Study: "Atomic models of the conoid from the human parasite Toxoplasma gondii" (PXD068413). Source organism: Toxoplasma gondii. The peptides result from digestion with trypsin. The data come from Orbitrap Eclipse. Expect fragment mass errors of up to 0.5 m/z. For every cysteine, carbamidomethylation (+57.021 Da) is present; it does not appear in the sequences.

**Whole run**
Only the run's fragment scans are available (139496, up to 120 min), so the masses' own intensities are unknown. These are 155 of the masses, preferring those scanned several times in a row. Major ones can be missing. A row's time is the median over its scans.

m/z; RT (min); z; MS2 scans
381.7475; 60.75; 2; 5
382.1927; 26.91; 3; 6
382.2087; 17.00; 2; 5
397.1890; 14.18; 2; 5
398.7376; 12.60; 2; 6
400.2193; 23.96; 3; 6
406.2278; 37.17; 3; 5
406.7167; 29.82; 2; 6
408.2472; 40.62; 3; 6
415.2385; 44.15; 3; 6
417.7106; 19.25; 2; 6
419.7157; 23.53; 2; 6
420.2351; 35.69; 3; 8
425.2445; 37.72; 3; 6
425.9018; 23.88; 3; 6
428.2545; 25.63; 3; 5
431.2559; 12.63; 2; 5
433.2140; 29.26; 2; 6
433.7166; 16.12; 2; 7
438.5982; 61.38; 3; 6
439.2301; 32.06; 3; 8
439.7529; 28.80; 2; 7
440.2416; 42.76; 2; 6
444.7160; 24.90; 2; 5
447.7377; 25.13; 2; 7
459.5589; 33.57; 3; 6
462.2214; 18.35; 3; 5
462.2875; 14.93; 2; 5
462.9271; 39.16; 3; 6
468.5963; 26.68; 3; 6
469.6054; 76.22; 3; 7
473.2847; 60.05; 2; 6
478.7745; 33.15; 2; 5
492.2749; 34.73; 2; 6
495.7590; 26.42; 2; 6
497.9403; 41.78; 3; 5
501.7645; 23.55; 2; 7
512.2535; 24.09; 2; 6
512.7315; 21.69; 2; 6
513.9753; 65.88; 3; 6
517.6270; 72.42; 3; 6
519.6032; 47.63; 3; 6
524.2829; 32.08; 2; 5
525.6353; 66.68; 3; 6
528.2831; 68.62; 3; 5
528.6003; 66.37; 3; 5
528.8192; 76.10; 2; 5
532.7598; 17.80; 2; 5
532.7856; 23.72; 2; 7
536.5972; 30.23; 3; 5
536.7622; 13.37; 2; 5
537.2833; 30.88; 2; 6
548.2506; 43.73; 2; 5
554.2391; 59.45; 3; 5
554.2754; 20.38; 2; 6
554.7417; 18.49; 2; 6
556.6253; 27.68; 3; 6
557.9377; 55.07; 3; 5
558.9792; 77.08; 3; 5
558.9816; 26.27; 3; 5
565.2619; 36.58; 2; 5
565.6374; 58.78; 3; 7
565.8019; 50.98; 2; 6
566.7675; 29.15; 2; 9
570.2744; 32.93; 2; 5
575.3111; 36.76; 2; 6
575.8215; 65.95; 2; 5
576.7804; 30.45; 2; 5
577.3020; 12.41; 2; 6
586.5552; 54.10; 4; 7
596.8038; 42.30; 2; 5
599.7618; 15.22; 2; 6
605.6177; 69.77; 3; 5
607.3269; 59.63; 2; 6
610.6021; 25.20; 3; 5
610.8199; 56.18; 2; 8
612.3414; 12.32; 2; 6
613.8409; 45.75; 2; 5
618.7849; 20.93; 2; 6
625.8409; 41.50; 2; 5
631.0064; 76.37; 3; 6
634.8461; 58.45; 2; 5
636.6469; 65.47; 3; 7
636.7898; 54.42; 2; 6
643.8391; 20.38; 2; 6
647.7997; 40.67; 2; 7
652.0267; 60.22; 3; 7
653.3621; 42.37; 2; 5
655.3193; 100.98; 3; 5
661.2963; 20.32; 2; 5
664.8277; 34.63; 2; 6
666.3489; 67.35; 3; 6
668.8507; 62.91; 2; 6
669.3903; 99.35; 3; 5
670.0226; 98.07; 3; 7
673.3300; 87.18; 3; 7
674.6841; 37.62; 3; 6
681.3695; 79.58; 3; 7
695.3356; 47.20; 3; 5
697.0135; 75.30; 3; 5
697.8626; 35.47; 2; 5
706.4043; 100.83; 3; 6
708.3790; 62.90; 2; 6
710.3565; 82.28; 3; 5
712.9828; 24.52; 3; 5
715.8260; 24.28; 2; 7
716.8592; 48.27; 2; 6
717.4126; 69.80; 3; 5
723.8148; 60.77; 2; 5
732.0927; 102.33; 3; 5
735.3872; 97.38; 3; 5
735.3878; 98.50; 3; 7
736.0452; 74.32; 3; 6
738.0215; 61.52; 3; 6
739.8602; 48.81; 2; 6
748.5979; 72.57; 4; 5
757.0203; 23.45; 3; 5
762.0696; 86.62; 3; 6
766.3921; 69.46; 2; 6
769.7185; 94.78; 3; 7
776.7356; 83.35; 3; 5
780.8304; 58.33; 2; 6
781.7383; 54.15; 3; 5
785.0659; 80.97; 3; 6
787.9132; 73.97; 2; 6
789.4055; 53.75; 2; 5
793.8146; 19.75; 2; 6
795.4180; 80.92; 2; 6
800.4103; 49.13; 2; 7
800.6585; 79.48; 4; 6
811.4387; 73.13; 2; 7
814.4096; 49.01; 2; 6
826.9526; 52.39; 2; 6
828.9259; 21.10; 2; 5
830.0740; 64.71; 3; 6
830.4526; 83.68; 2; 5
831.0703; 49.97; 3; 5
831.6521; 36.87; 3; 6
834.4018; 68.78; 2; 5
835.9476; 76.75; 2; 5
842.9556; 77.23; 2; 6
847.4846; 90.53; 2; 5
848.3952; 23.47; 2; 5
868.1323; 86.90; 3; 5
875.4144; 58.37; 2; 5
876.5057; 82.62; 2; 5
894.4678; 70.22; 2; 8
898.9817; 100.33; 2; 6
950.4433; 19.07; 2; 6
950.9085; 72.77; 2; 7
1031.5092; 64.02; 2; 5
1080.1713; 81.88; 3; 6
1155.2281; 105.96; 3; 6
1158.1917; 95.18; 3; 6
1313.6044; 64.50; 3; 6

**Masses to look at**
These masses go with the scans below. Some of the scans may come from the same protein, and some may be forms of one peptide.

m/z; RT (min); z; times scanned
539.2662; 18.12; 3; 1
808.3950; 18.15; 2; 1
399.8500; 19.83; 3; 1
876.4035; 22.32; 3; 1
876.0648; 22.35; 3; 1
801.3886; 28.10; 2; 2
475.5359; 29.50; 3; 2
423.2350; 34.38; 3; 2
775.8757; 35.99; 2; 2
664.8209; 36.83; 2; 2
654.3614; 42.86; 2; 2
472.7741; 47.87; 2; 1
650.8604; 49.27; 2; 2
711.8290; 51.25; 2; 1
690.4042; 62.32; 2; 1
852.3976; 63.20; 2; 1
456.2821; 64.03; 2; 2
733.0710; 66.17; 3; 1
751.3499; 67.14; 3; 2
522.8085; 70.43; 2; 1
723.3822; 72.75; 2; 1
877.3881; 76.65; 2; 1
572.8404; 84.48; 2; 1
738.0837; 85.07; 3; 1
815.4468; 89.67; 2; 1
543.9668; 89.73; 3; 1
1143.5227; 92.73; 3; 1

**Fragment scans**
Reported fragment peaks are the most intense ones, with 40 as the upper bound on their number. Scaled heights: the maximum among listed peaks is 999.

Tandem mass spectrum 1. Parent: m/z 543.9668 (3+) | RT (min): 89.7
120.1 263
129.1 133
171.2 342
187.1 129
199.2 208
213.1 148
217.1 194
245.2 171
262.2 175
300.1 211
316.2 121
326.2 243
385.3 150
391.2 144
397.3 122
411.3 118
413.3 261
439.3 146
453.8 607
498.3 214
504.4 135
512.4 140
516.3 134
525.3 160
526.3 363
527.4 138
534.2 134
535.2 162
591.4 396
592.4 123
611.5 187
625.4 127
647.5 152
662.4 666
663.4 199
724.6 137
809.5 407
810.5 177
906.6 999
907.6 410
Peak assignments: 120.1 imm(F), 171.2 a2, 199.2 b2, 245.2 y2-NH3, 262.2 y2, 391.2 y3, 411.3 b8 2+, 453.8 y8 2+, 498.3 b5, 504.4 y4, 591.4 y5, 592.4 y5 isotope, 611.5 b6 or b12-H2O 2+, 662.4 y6, 663.4 y6 isotope, 724.6 b7, 809.5 y7, 810.5 y7 isotope, 906.6 y8, 907.6 y8 isotope
Candidate: VVSPDLLPFASLESR (99%)
Source protein: Transmembrane protein (TGME49_213310, S8F5U2)

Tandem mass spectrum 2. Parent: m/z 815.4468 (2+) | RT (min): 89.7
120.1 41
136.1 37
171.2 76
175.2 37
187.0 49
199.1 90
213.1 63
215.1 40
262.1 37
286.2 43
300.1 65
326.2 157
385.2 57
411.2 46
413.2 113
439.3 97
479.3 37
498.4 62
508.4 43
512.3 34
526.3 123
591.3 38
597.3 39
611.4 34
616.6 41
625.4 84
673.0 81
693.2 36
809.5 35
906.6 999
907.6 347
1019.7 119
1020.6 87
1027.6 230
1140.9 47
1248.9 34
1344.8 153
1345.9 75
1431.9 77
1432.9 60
Same neutral mass as scan 1, in a different charge state and at about the same time. The peaks in common include that scan's b2, b5, y2, y5, y7 and y8.
Peak assignments: 120.1 imm(F), 171.2 a2, 175.2 y1, 199.1 b2, 262.1 y2, 286.2 b3, 498.4 b5, 591.3 y5, 611.4 b6, 673.0 y12 2+, 809.5 y7, 906.6 y8, 907.6 y8 isotope, 1019.7 y9, 1020.6 y9 isotope, 1344.8 y12, 1345.9 y12 isotope, 1431.9 y13, 1432.9 y13 isotope
Candidate: VVSPDLLPFASLESR (99%)
Source protein: Transmembrane protein (TGME49_213310, S8F5U2)

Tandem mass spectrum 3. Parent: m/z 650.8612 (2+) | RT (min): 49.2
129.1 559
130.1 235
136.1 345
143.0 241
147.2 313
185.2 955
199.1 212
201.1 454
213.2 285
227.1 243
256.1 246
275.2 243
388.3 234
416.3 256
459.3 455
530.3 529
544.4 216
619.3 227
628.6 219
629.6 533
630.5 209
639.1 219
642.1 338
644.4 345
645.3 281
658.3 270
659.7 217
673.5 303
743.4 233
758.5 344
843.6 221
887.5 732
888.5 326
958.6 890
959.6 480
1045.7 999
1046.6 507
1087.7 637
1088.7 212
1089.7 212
Peak assignments: 129.1 y1-H2O, 143.0 b2, 147.2 y1, 256.1 b3, 275.2 y2, 388.3 y3, 459.3 y4, 530.3 y5, 629.6 y6, 630.5 y6 isotope, 642.1 precursor-H2O 2+, 743.4 a8, 758.5 y7, 887.5 y8, 888.5 y8 isotope, 958.6 y9, 959.6 y9 isotope, 1045.7 y10, 1046.6 y10 isotope
Candidate: AALSAEEVAALQK (99%)
Source protein: Transmembrane protein (TGME49_213310, S8F5U2)

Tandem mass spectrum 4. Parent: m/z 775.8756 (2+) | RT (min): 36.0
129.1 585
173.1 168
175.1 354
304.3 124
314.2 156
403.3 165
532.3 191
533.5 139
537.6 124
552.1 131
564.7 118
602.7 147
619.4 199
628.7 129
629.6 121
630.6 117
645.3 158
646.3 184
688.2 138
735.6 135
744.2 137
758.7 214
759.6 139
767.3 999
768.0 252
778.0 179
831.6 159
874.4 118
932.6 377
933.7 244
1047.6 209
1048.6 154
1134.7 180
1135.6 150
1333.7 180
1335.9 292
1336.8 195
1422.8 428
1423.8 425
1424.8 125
Peak assignments: 175.1 y1, 304.3 y2, 403.3 y3, 532.3 y4, 619.4 b6, 767.3 precursor-H2O 2+, 831.6 y6, 932.6 y7, 933.7 y7 isotope, 1047.6 y8, 1048.6 y8 isotope, 1134.7 y9, 1135.6 y9 isotope, 1335.9 y11, 1336.8 y11 isotope, 1422.8 y12, 1423.8 y12 isotope
Candidate: KSSNSDTWLEVER (99%)
Source protein: Transmembrane protein (TGME49_224340, S8GET1)

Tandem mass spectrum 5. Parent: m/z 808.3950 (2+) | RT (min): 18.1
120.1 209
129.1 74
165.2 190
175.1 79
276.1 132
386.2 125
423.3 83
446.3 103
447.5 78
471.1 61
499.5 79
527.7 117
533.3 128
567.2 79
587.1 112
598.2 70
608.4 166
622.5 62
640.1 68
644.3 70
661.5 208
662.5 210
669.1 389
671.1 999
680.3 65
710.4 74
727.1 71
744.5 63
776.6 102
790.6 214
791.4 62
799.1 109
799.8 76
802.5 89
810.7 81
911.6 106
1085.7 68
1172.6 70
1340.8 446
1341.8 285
Peak assignments: 175.1 y1, 276.1 b2, 446.3 y4, 533.3 y5, 587.1 y11 2+, 622.5 y12 2+, 644.3 y6-NH3, 661.5 y6, 669.1 b13-H2O 2+, 671.1 y13 2+, 911.6 y8, 1085.7 y10, 1172.6 y11, 1340.8 y13, 1341.8 y13 isotope
Candidate: FQPASSSHIQSPSSR (99%)
Source protein: Transmembrane protein (TGME49_213310, S8F5U2)

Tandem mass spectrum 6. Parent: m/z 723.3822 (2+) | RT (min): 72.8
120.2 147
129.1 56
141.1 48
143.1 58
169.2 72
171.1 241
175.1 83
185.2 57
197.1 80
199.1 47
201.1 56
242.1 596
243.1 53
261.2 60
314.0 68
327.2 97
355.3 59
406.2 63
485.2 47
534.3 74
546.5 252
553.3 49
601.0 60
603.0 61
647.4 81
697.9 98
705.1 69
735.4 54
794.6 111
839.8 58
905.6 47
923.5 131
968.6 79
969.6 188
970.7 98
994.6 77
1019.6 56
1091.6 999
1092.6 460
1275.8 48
Peak assignments: 120.2 imm(F), 143.1 a2, 171.1 b2, 175.1 y1, 242.1 b3, 327.2 a4, 355.3 b4, 406.2 y3, 534.3 y4, 546.5 y9 2+, 603.0 y10 2+, 647.4 y5, 794.6 y6, 905.6 y7-H2O, 923.5 y7, 994.6 y8, 1091.6 y9, 1092.6 y9 isotope, 1275.8 y11
Candidate: VAALPAEFLQACR (99%)
Source protein: Transmembrane protein (TGME49_213310, S8F5U2)

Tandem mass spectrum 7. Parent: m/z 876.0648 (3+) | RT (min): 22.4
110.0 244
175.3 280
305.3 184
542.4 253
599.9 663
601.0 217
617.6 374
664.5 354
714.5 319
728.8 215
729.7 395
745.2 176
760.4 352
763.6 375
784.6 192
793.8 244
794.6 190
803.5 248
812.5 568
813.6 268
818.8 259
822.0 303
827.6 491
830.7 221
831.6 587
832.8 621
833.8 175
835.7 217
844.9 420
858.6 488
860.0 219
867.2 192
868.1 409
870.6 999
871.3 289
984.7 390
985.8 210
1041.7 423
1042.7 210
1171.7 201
Peak assignments: 175.3 y1, 542.4 y5-H2O or b11 2+, 599.9 b12 2+ or b18 3+, 617.6 y6, 664.5 b13 2+, 728.8 b14 2+, 760.4 b8, 784.6 b15-H2O 2+, 793.8 b15 2+, 803.5 a9, 822.0 b16 2+, 830.7 y8, 831.6 b9, 984.7 y10, 985.8 y10 isotope, 1041.7 y11, 1042.7 y11 isotope
Candidate: RGEGAFAAAHDDEEEGPGNVGGAEKR (90%)
Source protein: LITAF domain-containing protein (TGME49_246220, S8EV43)

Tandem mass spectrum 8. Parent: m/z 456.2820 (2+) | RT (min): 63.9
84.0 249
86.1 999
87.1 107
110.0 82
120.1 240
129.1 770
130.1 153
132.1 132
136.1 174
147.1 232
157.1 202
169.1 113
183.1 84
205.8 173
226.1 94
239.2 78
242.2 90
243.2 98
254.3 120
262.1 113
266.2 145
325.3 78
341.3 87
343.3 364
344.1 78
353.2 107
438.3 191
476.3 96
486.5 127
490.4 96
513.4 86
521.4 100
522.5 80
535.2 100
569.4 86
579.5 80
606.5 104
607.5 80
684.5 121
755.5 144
Peak assignments: 86.1 imm(L/I), 129.1 a2, 147.1 y1, 157.1 b2, 343.3 y3, 438.3 b5-H2O or y4-H2O, 569.4 y5, 684.5 y6, 755.5 y7
Candidate: GVADLLPVK (99%)
Source protein: Ribosomal protein S12, mitochondrial (TGME49_219770, S8EUD1)

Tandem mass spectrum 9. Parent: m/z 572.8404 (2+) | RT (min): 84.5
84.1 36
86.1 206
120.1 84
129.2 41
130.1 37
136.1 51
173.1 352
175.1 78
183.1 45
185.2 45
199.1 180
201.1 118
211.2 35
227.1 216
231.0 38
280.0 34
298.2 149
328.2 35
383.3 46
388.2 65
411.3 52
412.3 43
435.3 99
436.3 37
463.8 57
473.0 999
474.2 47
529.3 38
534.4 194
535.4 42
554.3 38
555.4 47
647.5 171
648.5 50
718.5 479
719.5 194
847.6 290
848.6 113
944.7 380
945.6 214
Peak assignments: 86.1 imm(L/I), 120.1 imm(F), 173.1 a2, 175.1 y1, 183.1 b2-H2O, 201.1 b2, 280.0 b3-H2O, 298.2 b3, 435.3 y3, 436.3 y3 isotope, 473.0 y8 2+, 529.3 y9 2+, 534.4 y4, 535.4 y4 isotope, 647.5 y5, 648.5 y5 isotope, 718.5 y6, 719.5 y6 isotope, 847.6 y7, 848.6 y7 isotope, 944.7 y8, 945.6 y8 isotope
Candidate: SLPEALVLFR (99%)
Source protein: Transmembrane protein (TGME49_213310, S8F5U2)

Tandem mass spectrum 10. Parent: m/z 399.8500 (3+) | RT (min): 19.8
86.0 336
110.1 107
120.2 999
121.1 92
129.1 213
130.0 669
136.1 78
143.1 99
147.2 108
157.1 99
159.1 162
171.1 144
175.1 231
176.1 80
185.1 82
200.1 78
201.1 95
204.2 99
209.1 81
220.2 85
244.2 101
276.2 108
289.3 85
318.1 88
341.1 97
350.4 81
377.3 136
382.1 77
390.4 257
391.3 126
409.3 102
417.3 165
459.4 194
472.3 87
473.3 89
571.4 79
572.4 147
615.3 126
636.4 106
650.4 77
Peak assignments: 110.1 imm(H), 120.2 imm(F), 129.1 y1-H2O, 130.0 y1-NH3, 147.2 y1, 171.1 y3 2+, 200.1 b2-NH3, 204.2 y2, 318.1 y5 2+, 341.1 y3
Candidate: ESFQAFM(+15.99)HGK (99%)
Source protein: Transmembrane protein (TGME49_224340, S8GET1)

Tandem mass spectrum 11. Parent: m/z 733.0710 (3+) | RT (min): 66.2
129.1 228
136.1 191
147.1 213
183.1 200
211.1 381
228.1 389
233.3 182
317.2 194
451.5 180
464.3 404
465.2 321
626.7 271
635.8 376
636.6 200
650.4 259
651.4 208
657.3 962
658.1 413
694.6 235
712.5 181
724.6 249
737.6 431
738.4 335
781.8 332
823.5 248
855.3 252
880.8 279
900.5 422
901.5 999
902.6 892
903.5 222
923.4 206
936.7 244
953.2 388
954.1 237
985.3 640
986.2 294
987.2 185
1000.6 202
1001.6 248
Peak assignments: 129.1 y1-H2O, 147.1 y1, 211.1 b2-NH3, 228.1 b2, 657.3 y19 3+, 737.6 y14 2+, 823.5 y16 2+, 923.4 y8, 936.7 y18 2+, 985.3 y19 2+
Candidate: VQPLLTAPAVSPVHGNNPAWK at M+1 (90%)
Source protein: Ser/Thr phosphatase family protein (TGME49_226072, S8EUK0)

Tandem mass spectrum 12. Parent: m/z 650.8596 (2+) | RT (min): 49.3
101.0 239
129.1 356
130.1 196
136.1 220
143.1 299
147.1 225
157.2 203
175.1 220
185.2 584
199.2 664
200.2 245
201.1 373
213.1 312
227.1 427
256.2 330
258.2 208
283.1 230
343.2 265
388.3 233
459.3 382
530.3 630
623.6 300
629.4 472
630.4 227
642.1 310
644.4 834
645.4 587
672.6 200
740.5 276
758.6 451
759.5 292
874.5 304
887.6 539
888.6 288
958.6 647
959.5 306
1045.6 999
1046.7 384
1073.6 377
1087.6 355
Same precursor as scan 3 and at about the same time. The peaks in common include scan 3's y3, y4, y5, y6, y7, y8, y9 and y10.
Peak assignments: 129.1 y1-H2O, 143.1 b2, 147.1 y1, 256.2 b3, 258.2 y2-NH3, 343.2 b4, 388.3 y3, 459.3 y4, 530.3 y5, 629.4 y6, 630.4 y6 isotope, 642.1 precursor-H2O 2+, 740.5 y7-H2O, 758.6 y7, 887.6 y8, 888.6 y8 isotope, 958.6 y9, 959.5 y9 isotope, 1045.6 y10, 1046.7 y10 isotope
Candidate: AALSAEEVAALQK (99%)
Source protein: Transmembrane protein (TGME49_213310, S8F5U2)

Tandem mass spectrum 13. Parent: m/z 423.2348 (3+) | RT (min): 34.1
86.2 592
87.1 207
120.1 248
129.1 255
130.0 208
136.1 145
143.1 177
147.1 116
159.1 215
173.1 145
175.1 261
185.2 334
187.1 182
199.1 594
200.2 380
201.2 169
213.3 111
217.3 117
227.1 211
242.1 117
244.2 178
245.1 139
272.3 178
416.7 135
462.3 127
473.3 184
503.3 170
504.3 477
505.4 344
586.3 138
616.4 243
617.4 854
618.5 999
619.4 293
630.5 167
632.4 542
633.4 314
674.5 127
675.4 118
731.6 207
Peak assignments: none made
Candidate: no peptide assigned

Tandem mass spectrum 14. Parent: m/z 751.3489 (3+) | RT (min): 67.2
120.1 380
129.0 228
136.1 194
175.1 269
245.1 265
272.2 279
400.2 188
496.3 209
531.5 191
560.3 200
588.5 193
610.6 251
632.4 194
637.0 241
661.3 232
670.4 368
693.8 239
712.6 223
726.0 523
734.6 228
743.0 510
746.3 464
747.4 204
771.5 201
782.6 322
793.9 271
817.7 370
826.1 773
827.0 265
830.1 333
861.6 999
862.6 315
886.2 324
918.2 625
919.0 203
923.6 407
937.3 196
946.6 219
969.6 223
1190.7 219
Peak assignments: 175.1 y1, 245.1 y4 2+, 400.2 b5-H2O or y8-H2O 2+, 560.3 y5, 726.0 y13 2+, 746.3 y7, 747.4 y7 isotope, 782.6 y14 2+ or b16 2+, 817.7 y8, 826.1 y15 2+, 861.6 y16 2+, 918.2 y17 2+, 946.6 y9, 1190.7 y11
Candidate: GGDSTLASLLM(+15.99)EDEAGEAGEKR (99%)
Source protein: LITAF domain-containing protein (TGME49_246220, S8EV43)

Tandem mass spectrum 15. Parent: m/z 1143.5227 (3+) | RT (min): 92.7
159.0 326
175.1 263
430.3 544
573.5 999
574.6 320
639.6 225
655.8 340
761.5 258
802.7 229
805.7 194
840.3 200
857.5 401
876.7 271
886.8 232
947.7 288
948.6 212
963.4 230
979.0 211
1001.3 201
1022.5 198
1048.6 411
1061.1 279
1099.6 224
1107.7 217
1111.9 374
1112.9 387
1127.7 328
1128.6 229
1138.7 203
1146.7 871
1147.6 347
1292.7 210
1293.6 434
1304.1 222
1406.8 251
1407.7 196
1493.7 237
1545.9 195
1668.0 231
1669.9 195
Peak assignments: 159.0 imm(W), 175.1 y1, 430.3 y4, 573.5 y11 2+, 639.6 b13 2+, 761.5 y7, 857.5 b9-H2O, 876.7 y8, 1048.6 y10, 1127.7 y11-H2O, 1128.6 y11-H2O isotope, 1146.7 y24-H2O 2+, 1292.7 y12, 1406.8 y14, 1407.7 y14 isotope, 1493.7 y15, 1668.0 y17
Candidate: QVIASDSSSPFASAGGLWSSSGGFPGDDESDGVVR (90%)
Source protein: LITAF domain-containing protein (TGME49_246220, S8EV43)

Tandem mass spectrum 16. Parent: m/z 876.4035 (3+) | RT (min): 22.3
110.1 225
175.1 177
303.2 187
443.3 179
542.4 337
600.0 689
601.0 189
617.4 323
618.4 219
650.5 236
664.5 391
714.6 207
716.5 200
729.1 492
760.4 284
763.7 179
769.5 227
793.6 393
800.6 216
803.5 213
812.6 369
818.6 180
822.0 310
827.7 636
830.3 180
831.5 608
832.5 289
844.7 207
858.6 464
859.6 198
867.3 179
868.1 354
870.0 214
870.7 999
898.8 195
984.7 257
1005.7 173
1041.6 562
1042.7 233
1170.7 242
Peak assignments: 110.1 imm(H), 175.1 y1, 303.2 y2, 443.3 a5 or b13 3+, 542.4 b11 2+ or y5-H2O, 600.0 b12 2+ or b18 3+, 617.4 y6, 650.5 y13 2+, 664.5 b13 2+, 716.5 y7, 729.1 b14 2+, 760.4 b8, 763.7 y15-H2O 2+, 793.6 b15 2+, 803.5 a9, 822.0 b16 2+, 830.3 y16 2+, 831.5 b9, 832.5 b9 isotope, 898.8 y17 2+ or b18 2+, 984.7 y10, 1005.7 b20 2+, 1041.6 y11, 1042.7 y11 isotope, 1170.7 y12
Candidate: RGEGAFAAAHDDEEEGPGNVGGAEKR at M+1 (99%)
Source protein: LITAF domain-containing protein (TGME49_246220, S8EV43)

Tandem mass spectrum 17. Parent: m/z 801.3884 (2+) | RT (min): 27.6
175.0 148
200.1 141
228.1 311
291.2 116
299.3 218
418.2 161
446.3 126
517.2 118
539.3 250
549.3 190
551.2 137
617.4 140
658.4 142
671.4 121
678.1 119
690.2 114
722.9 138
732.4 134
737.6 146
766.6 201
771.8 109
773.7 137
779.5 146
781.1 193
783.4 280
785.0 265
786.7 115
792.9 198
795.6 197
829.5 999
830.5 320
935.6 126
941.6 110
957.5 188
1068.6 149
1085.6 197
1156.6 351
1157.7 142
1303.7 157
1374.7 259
Peak assignments: 200.1 a2, 228.1 b2, 299.3 b3, 446.3 b4, 617.4 y6, 732.4 y7, 829.5 y8, 830.5 y8 isotope, 957.5 y9, 1068.6 y10-NH3, 1085.6 y10, 1156.6 y11, 1157.7 y11 isotope, 1303.7 y12, 1374.7 y13
Candidate: VQAFAQQPDENAAGR (99%)
Source protein: Transmembrane protein (TGME49_213310, S8F5U2)

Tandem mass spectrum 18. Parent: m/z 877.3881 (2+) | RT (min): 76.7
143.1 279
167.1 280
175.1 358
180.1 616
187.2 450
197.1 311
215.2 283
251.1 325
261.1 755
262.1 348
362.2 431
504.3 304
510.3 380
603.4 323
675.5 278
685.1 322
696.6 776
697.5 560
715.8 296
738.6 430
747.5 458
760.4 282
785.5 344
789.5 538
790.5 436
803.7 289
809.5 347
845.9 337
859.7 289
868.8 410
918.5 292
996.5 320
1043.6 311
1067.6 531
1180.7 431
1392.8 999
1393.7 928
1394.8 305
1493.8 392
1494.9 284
Peak assignments: 175.1 y1, 261.1 b2, 362.2 b3, 504.3 y4, 603.4 y5, 747.5 y12 2+, 789.5 y6, 868.8 precursor-H2O 2+, 918.5 y7, 1180.7 y9, 1392.8 y11, 1393.7 y11 isotope, 1493.8 y12, 1494.9 y12 isotope
Candidate: LM(+15.99)TPDDFEWVEAER (99%)
Source protein: Transmembrane protein (TGME49_224340, S8GET1)

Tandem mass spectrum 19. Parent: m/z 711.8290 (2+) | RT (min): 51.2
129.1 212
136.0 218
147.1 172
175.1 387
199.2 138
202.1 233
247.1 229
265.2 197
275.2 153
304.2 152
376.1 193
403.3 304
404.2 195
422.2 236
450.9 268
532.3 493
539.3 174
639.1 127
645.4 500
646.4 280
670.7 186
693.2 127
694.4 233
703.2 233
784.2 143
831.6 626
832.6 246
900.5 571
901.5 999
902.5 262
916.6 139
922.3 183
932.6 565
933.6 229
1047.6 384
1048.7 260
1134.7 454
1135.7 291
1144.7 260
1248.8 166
Relative to scan 4, the neutral mass is about 128.09 Da lighter. Recurring here: that scan's y2, y3, y4, y6, y7, y8 and y9.
Peak assignments: 147.1 a2, 175.1 y1 or b2, 304.2 y2, 376.1 b4, 403.3 y3, 532.3 y4, 645.4 y5, 646.4 y5 isotope, 703.2 precursor-H2O 2+, 831.6 y6, 832.6 y6 isotope, 932.6 y7, 933.6 y7 isotope, 1047.6 y8, 1048.7 y8 isotope, 1134.7 y9, 1135.7 y9 isotope, 1248.8 y10 or b11
Candidate: SSNSDTWLEVER (99%)
Source protein: Transmembrane protein (TGME49_224340, S8GET1)

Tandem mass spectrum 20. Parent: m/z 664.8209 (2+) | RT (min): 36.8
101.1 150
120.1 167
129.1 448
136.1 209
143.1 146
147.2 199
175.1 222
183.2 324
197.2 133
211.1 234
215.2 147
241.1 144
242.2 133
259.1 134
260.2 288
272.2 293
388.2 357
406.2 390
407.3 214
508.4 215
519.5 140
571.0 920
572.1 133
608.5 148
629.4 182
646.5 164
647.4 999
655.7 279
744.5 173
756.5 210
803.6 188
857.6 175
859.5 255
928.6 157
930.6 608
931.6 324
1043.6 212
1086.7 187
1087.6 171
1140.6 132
Peak assignments: 175.1 y1, 272.2 y2, 571.0 y10 2+, 629.4 y5, 744.5 y6, 859.5 y7, 930.6 y8, 931.6 y8 isotope, 1043.6 y9, 1140.6 y10
Candidate: TSPLADDEEVPR (99%)
Source protein: Ribosomal protein S12, mitochondrial (TGME49_219770, S8EUD1)

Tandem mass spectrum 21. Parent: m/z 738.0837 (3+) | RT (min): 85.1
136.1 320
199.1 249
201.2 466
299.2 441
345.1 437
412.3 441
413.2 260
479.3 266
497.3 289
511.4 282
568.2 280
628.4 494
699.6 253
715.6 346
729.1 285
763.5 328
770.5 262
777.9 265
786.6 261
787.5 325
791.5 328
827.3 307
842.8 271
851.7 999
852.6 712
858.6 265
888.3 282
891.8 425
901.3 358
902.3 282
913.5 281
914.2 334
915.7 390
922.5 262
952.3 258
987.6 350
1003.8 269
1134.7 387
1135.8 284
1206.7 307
Peak assignments: 299.2 b3, 345.1 y3, 412.3 b4, 511.4 b5, 568.2 y16 3+ or y10 2+, 770.5 y7-NH3, 787.5 y7, 851.7 y16 2+, 858.6 y8, 901.3 y17 2+, 987.6 y9, 1134.7 y10, 1135.8 y10 isotope
Candidate: VAQLVPGDKVAFEATLVELGR (90%)
Source protein: LITAF domain-containing protein (TGME49_246220, S8EV43)

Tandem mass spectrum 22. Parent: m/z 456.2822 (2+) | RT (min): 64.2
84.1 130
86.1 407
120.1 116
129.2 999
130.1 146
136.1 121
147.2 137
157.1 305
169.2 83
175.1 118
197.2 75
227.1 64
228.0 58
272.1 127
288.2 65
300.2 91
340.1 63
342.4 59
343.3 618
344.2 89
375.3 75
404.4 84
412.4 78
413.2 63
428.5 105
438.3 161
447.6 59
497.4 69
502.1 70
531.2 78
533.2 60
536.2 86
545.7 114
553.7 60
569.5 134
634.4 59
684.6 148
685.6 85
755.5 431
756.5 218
Same precursor as scan 8 and at about the same time. The peaks in common include that scan's b2, y1, y5, y6 and y7.
Peak assignments: 86.1 imm(L/I), 129.2 a2, 147.2 y1, 157.1 b2, 343.3 y3 or b4, 438.3 b5-H2O, 569.5 y5, 684.6 y6, 685.6 y6 isotope, 755.5 y7, 756.5 y7 isotope
Candidate: GVADLLPVK (99%)
Source protein: Ribosomal protein S12, mitochondrial (TGME49_219770, S8EUD1)

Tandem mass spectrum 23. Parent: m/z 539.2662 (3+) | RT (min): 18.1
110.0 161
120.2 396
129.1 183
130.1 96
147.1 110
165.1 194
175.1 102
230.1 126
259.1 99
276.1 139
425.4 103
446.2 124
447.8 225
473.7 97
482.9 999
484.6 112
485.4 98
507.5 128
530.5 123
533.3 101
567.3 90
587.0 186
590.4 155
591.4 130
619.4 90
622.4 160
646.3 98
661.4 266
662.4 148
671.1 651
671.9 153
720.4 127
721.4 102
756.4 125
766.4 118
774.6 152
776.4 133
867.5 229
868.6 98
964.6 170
The same neutral mass as scan 5, in a different charge state and at about the same time. Recurring here: scan 5's b2, y1, y4, y5, y6, y11 2+, y12 2+ and y13 2+.
Peak assignments: 110.0 imm(H), 120.2 imm(F), 175.1 y1, 259.1 b2-NH3, 276.1 b2, 446.2 y4, 533.3 y5, 587.0 y11 2+, 590.4 a6, 622.4 y12 2+, 661.4 y6, 662.4 y6 isotope, 671.1 y13 2+, 774.6 y7
Candidate: FQPASSSHIQSPSSR (99%)
Source protein: Transmembrane protein (TGME49_213310, S8F5U2)

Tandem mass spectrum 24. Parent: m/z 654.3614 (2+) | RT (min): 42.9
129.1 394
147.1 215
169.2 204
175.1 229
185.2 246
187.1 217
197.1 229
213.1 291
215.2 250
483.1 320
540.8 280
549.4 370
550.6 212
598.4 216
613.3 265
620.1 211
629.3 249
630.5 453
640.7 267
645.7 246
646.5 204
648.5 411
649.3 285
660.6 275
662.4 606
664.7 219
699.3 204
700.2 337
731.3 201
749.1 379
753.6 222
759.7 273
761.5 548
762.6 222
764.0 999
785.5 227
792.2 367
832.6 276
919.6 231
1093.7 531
Peak assignments: 175.1 y1, 187.1 a2, 197.1 b2-H2O, 215.2 b2, 549.4 y5, 645.7 precursor-H2O 2+, 662.4 y6, 761.5 y7, 762.6 y7 isotope, 832.6 y8, 919.6 y9, 1093.7 y11
Candidate: LTSSSAVLSSSLR (99%)
Source protein: Transmembrane protein (TGME49_213310, S8F5U2)

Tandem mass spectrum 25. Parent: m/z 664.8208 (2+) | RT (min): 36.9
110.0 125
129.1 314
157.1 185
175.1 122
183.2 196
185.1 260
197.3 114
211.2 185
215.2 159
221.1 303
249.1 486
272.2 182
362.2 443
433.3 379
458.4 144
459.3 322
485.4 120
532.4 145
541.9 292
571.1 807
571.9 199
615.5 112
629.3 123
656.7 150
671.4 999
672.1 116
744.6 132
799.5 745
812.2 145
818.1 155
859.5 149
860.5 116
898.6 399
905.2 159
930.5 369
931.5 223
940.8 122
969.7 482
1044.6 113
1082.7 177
The same precursor as scan 20 and at about the same time. Recurring here: scan 20's y1, y2, y5, y6, y7, y8 and y10 2+.
Peak assignments: 157.1 y1-H2O, 175.1 y1, 272.2 y2, 571.1 y10 2+, 629.3 y5, 744.6 y6, 859.5 y7, 930.5 y8, 931.5 y8 isotope
Candidate: TSPLADDEEVPR (99%)
Source protein: Ribosomal protein S12, mitochondrial (TGME49_219770, S8EUD1)

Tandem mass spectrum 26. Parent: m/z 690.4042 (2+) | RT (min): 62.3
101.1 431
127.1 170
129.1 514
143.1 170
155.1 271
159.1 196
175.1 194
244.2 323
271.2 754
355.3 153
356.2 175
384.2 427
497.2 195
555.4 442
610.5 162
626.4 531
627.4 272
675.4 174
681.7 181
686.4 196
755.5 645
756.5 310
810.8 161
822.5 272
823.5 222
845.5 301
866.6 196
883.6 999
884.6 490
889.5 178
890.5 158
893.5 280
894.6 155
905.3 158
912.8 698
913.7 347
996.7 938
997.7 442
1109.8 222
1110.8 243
Peak assignments: 143.1 b2, 175.1 y1, 271.2 b3, 356.2 a4, 384.2 b4, 555.4 y5, 610.5 y11-H2O 2+, 626.4 y6, 627.4 y6 isotope, 681.7 precursor-H2O 2+, 755.5 y7, 756.5 y7 isotope, 866.6 y8-NH3, 883.6 y8, 884.6 y8 isotope, 996.7 y9, 997.7 y9 isotope, 1109.8 y10
Candidate: AAQILQEAPLAVR (99%)
Source protein: Transmembrane protein (TGME49_213310, S8F5U2)

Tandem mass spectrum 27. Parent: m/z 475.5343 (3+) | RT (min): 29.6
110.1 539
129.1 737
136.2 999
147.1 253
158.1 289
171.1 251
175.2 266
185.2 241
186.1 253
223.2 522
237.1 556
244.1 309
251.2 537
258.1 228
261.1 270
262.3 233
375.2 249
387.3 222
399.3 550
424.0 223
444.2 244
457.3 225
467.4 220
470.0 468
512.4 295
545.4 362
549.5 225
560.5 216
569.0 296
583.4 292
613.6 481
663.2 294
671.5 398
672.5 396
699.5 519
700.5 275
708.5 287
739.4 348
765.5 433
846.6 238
Peak assignments: none made
Candidate: unknown

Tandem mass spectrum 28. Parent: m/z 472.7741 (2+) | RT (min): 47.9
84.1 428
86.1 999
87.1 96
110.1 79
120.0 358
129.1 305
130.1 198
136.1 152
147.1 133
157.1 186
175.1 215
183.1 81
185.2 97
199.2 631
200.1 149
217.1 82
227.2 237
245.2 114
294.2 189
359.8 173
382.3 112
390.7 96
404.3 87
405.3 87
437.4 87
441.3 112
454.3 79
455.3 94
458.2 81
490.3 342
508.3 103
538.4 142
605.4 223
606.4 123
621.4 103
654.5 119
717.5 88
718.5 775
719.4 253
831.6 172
Peak assignments: 157.1 y1-H2O, 175.1 y1, 199.2 a2, 227.2 b2, 359.8 y6 2+, 437.4 b4-H2O, 455.3 b4, 490.3 y4, 605.4 y5, 718.5 y6, 719.4 y6 isotope, 831.6 y7
Candidate: LLLDSVER (85%)
Source protein: Ser/Thr phosphatase family protein (TGME49_226072, S8EUK0)

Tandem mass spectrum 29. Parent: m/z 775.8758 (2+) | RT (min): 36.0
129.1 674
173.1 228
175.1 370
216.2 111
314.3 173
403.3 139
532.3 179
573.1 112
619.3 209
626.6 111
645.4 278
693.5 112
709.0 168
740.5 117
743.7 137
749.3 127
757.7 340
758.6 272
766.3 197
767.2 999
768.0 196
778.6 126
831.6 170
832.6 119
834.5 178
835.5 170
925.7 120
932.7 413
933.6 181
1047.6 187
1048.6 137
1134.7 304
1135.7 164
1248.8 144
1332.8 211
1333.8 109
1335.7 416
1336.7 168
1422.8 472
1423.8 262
The same precursor as scan 4 and at about the same time. Recurring here: scan 4's y3, y4, y6, y7, y8, y9, y11 and y12.
Peak assignments: 175.1 y1, 216.2 b2, 403.3 y3, 532.3 y4, 619.3 b6, 645.4 y5, 767.2 precursor-H2O 2+, 831.6 y6, 932.7 y7, 933.6 y7 isotope, 1047.6 y8, 1048.6 y8 isotope, 1134.7 y9, 1135.7 y9 isotope, 1248.8 y10, 1335.7 y11, 1336.7 y11 isotope, 1422.8 y12, 1423.8 y12 isotope
Candidate: KSSNSDTWLEVER (99%)
Source protein: Transmembrane protein (TGME49_224340, S8GET1)

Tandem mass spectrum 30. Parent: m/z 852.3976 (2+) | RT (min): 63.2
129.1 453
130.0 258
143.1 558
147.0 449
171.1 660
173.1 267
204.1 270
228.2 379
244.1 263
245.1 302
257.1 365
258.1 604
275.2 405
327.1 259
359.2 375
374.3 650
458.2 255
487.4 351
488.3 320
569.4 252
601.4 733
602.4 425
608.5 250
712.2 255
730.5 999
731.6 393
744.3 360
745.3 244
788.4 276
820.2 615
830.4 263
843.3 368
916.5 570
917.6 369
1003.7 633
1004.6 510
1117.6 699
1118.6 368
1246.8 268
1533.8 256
Peak assignments: 129.1 y1-H2O, 143.1 a2, 147.0 y1, 171.1 b2, 228.2 b3, 257.1 y2-H2O, 275.2 y2, 374.3 y3, 458.2 b5, 487.4 y4, 569.4 b6-H2O, 601.4 y5, 730.5 y6, 731.6 y6 isotope, 788.4 b8, 843.3 precursor-H2O 2+, 916.5 y7, 917.6 y7 isotope, 1003.7 y8, 1004.6 y8 isotope, 1117.6 y9, 1118.6 y9 isotope, 1246.8 y10, 1533.8 y13
Candidate: VAGDDENSWENLVQK (99%)
Source protein: LITAF domain-containing protein (TGME49_246220, S8EV43)

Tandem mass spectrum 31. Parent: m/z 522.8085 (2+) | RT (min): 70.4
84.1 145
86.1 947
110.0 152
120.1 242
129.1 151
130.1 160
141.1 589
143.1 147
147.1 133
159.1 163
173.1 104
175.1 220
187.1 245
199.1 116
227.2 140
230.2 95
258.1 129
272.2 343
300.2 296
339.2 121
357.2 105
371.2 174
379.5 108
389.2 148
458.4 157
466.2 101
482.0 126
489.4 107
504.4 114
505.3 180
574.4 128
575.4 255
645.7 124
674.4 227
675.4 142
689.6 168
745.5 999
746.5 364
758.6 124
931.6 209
Peak assignments: 129.1 y1-H2O, 147.1 y1, 159.1 imm(W), 258.1 y2-H2O, 272.2 a2, 300.2 b2, 371.2 b3, 389.2 y3, 575.4 y5, 674.4 y6, 745.5 y7, 746.5 y7 isotope, 931.6 y8
Candidate: LWAVSVLEK (99%)
Source protein: LITAF domain-containing protein (TGME49_246220, S8EV43)

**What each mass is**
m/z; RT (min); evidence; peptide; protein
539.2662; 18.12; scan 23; FQPASSSHIQSPSSR; Transmembrane protein (S8F5U2)
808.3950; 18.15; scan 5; FQPASSSHIQSPSSR; Transmembrane protein (S8F5U2)
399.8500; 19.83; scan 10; ESFQAFM(+15.99)HGK; Transmembrane protein (S8GET1)
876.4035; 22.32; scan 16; RGEGAFAAAHDDEEEGPGNVGGAEKR at M+1; LITAF domain-containing protein (S8EV43)
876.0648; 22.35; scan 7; RGEGAFAAAHDDEEEGPGNVGGAEKR; LITAF domain-containing protein (S8EV43)
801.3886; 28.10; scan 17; VQAFAQQPDENAAGR; Transmembrane protein (S8F5U2)
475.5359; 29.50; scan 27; unknown; -
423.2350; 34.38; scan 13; unknown; -
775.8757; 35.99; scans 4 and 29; KSSNSDTWLEVER; Transmembrane protein (S8GET1)
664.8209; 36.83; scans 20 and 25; TSPLADDEEVPR; Ribosomal protein S12, mitochondrial (S8EUD1)
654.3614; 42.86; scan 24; LTSSSAVLSSSLR; Transmembrane protein (S8F5U2)
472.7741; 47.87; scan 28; LLLDSVER; Ser/Thr phosphatase family protein (S8EUK0)
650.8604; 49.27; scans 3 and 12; AALSAEEVAALQK; Transmembrane protein (S8F5U2)
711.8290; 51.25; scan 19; SSNSDTWLEVER; Transmembrane protein (S8GET1)
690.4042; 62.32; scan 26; AAQILQEAPLAVR; Transmembrane protein (S8F5U2)
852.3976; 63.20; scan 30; VAGDDENSWENLVQK; LITAF domain-containing protein (S8EV43)
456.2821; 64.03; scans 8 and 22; GVADLLPVK; Ribosomal protein S12, mitochondrial (S8EUD1)
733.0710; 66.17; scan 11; VQPLLTAPAVSPVHGNNPAWK at M+1; Ser/Thr phosphatase family protein (S8EUK0)
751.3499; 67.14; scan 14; GGDSTLASLLM(+15.99)EDEAGEAGEKR; LITAF domain-containing protein (S8EV43)
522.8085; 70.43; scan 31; LWAVSVLEK; LITAF domain-containing protein (S8EV43)
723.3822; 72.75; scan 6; VAALPAEFLQACR; Transmembrane protein (S8F5U2)
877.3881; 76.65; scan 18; LM(+15.99)TPDDFEWVEAER; Transmembrane protein (S8GET1)
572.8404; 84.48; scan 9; SLPEALVLFR; Transmembrane protein (S8F5U2)
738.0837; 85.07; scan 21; VAQLVPGDKVAFEATLVELGR; LITAF domain-containing protein (S8EV43)
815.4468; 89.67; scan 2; VVSPDLLPFASLESR; Transmembrane protein (S8F5U2)
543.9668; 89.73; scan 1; VVSPDLLPFASLESR; Transmembrane protein (S8F5U2)
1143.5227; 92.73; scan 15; QVIASDSSSPFASAGGLWSSSGGFPGDDESDGVVR; LITAF domain-containing protein (S8EV43)

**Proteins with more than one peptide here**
- Scans 1, 2, 3, 5, 6, 9, 12, 17, 23, 24 and 26: 8 peptides of Transmembrane protein (TGME49_213310, S8F5U2). These scans cover residues 725-737, 769-783, 854-866, 872-884, 889-903, 1028-1050 and 1460-1474 of its 1603 residues.
- Scans 4, 10, 18, 19 and 29: 4 peptides of Transmembrane protein (TGME49_224340, S8GET1). These scans cover residues 145-157, 185-194 and 225-238 of its 266 residues.
- Scans 7, 14, 15, 16, 21, 30 and 31: 6 peptides of LITAF domain-containing protein (TGME49_246220, S8EV43). These scans cover residues 257-278, 318-338, 347-355, 408-442, 509-523 and 541-566 of its 812 residues.
- Scans 8, 20, 22 and 25: 2 peptides of Ribosomal protein S12, mitochondrial (TGME49_219770, S8EUD1). These scans cover residues 498-506 and 562-573 of its 593 residues.
- Scans 11 and 28: 2 peptides of Ser/Thr phosphatase family protein (TGME49_226072, S8EUK0). These scans cover residues 238-245 and 622-642 of its 810 residues.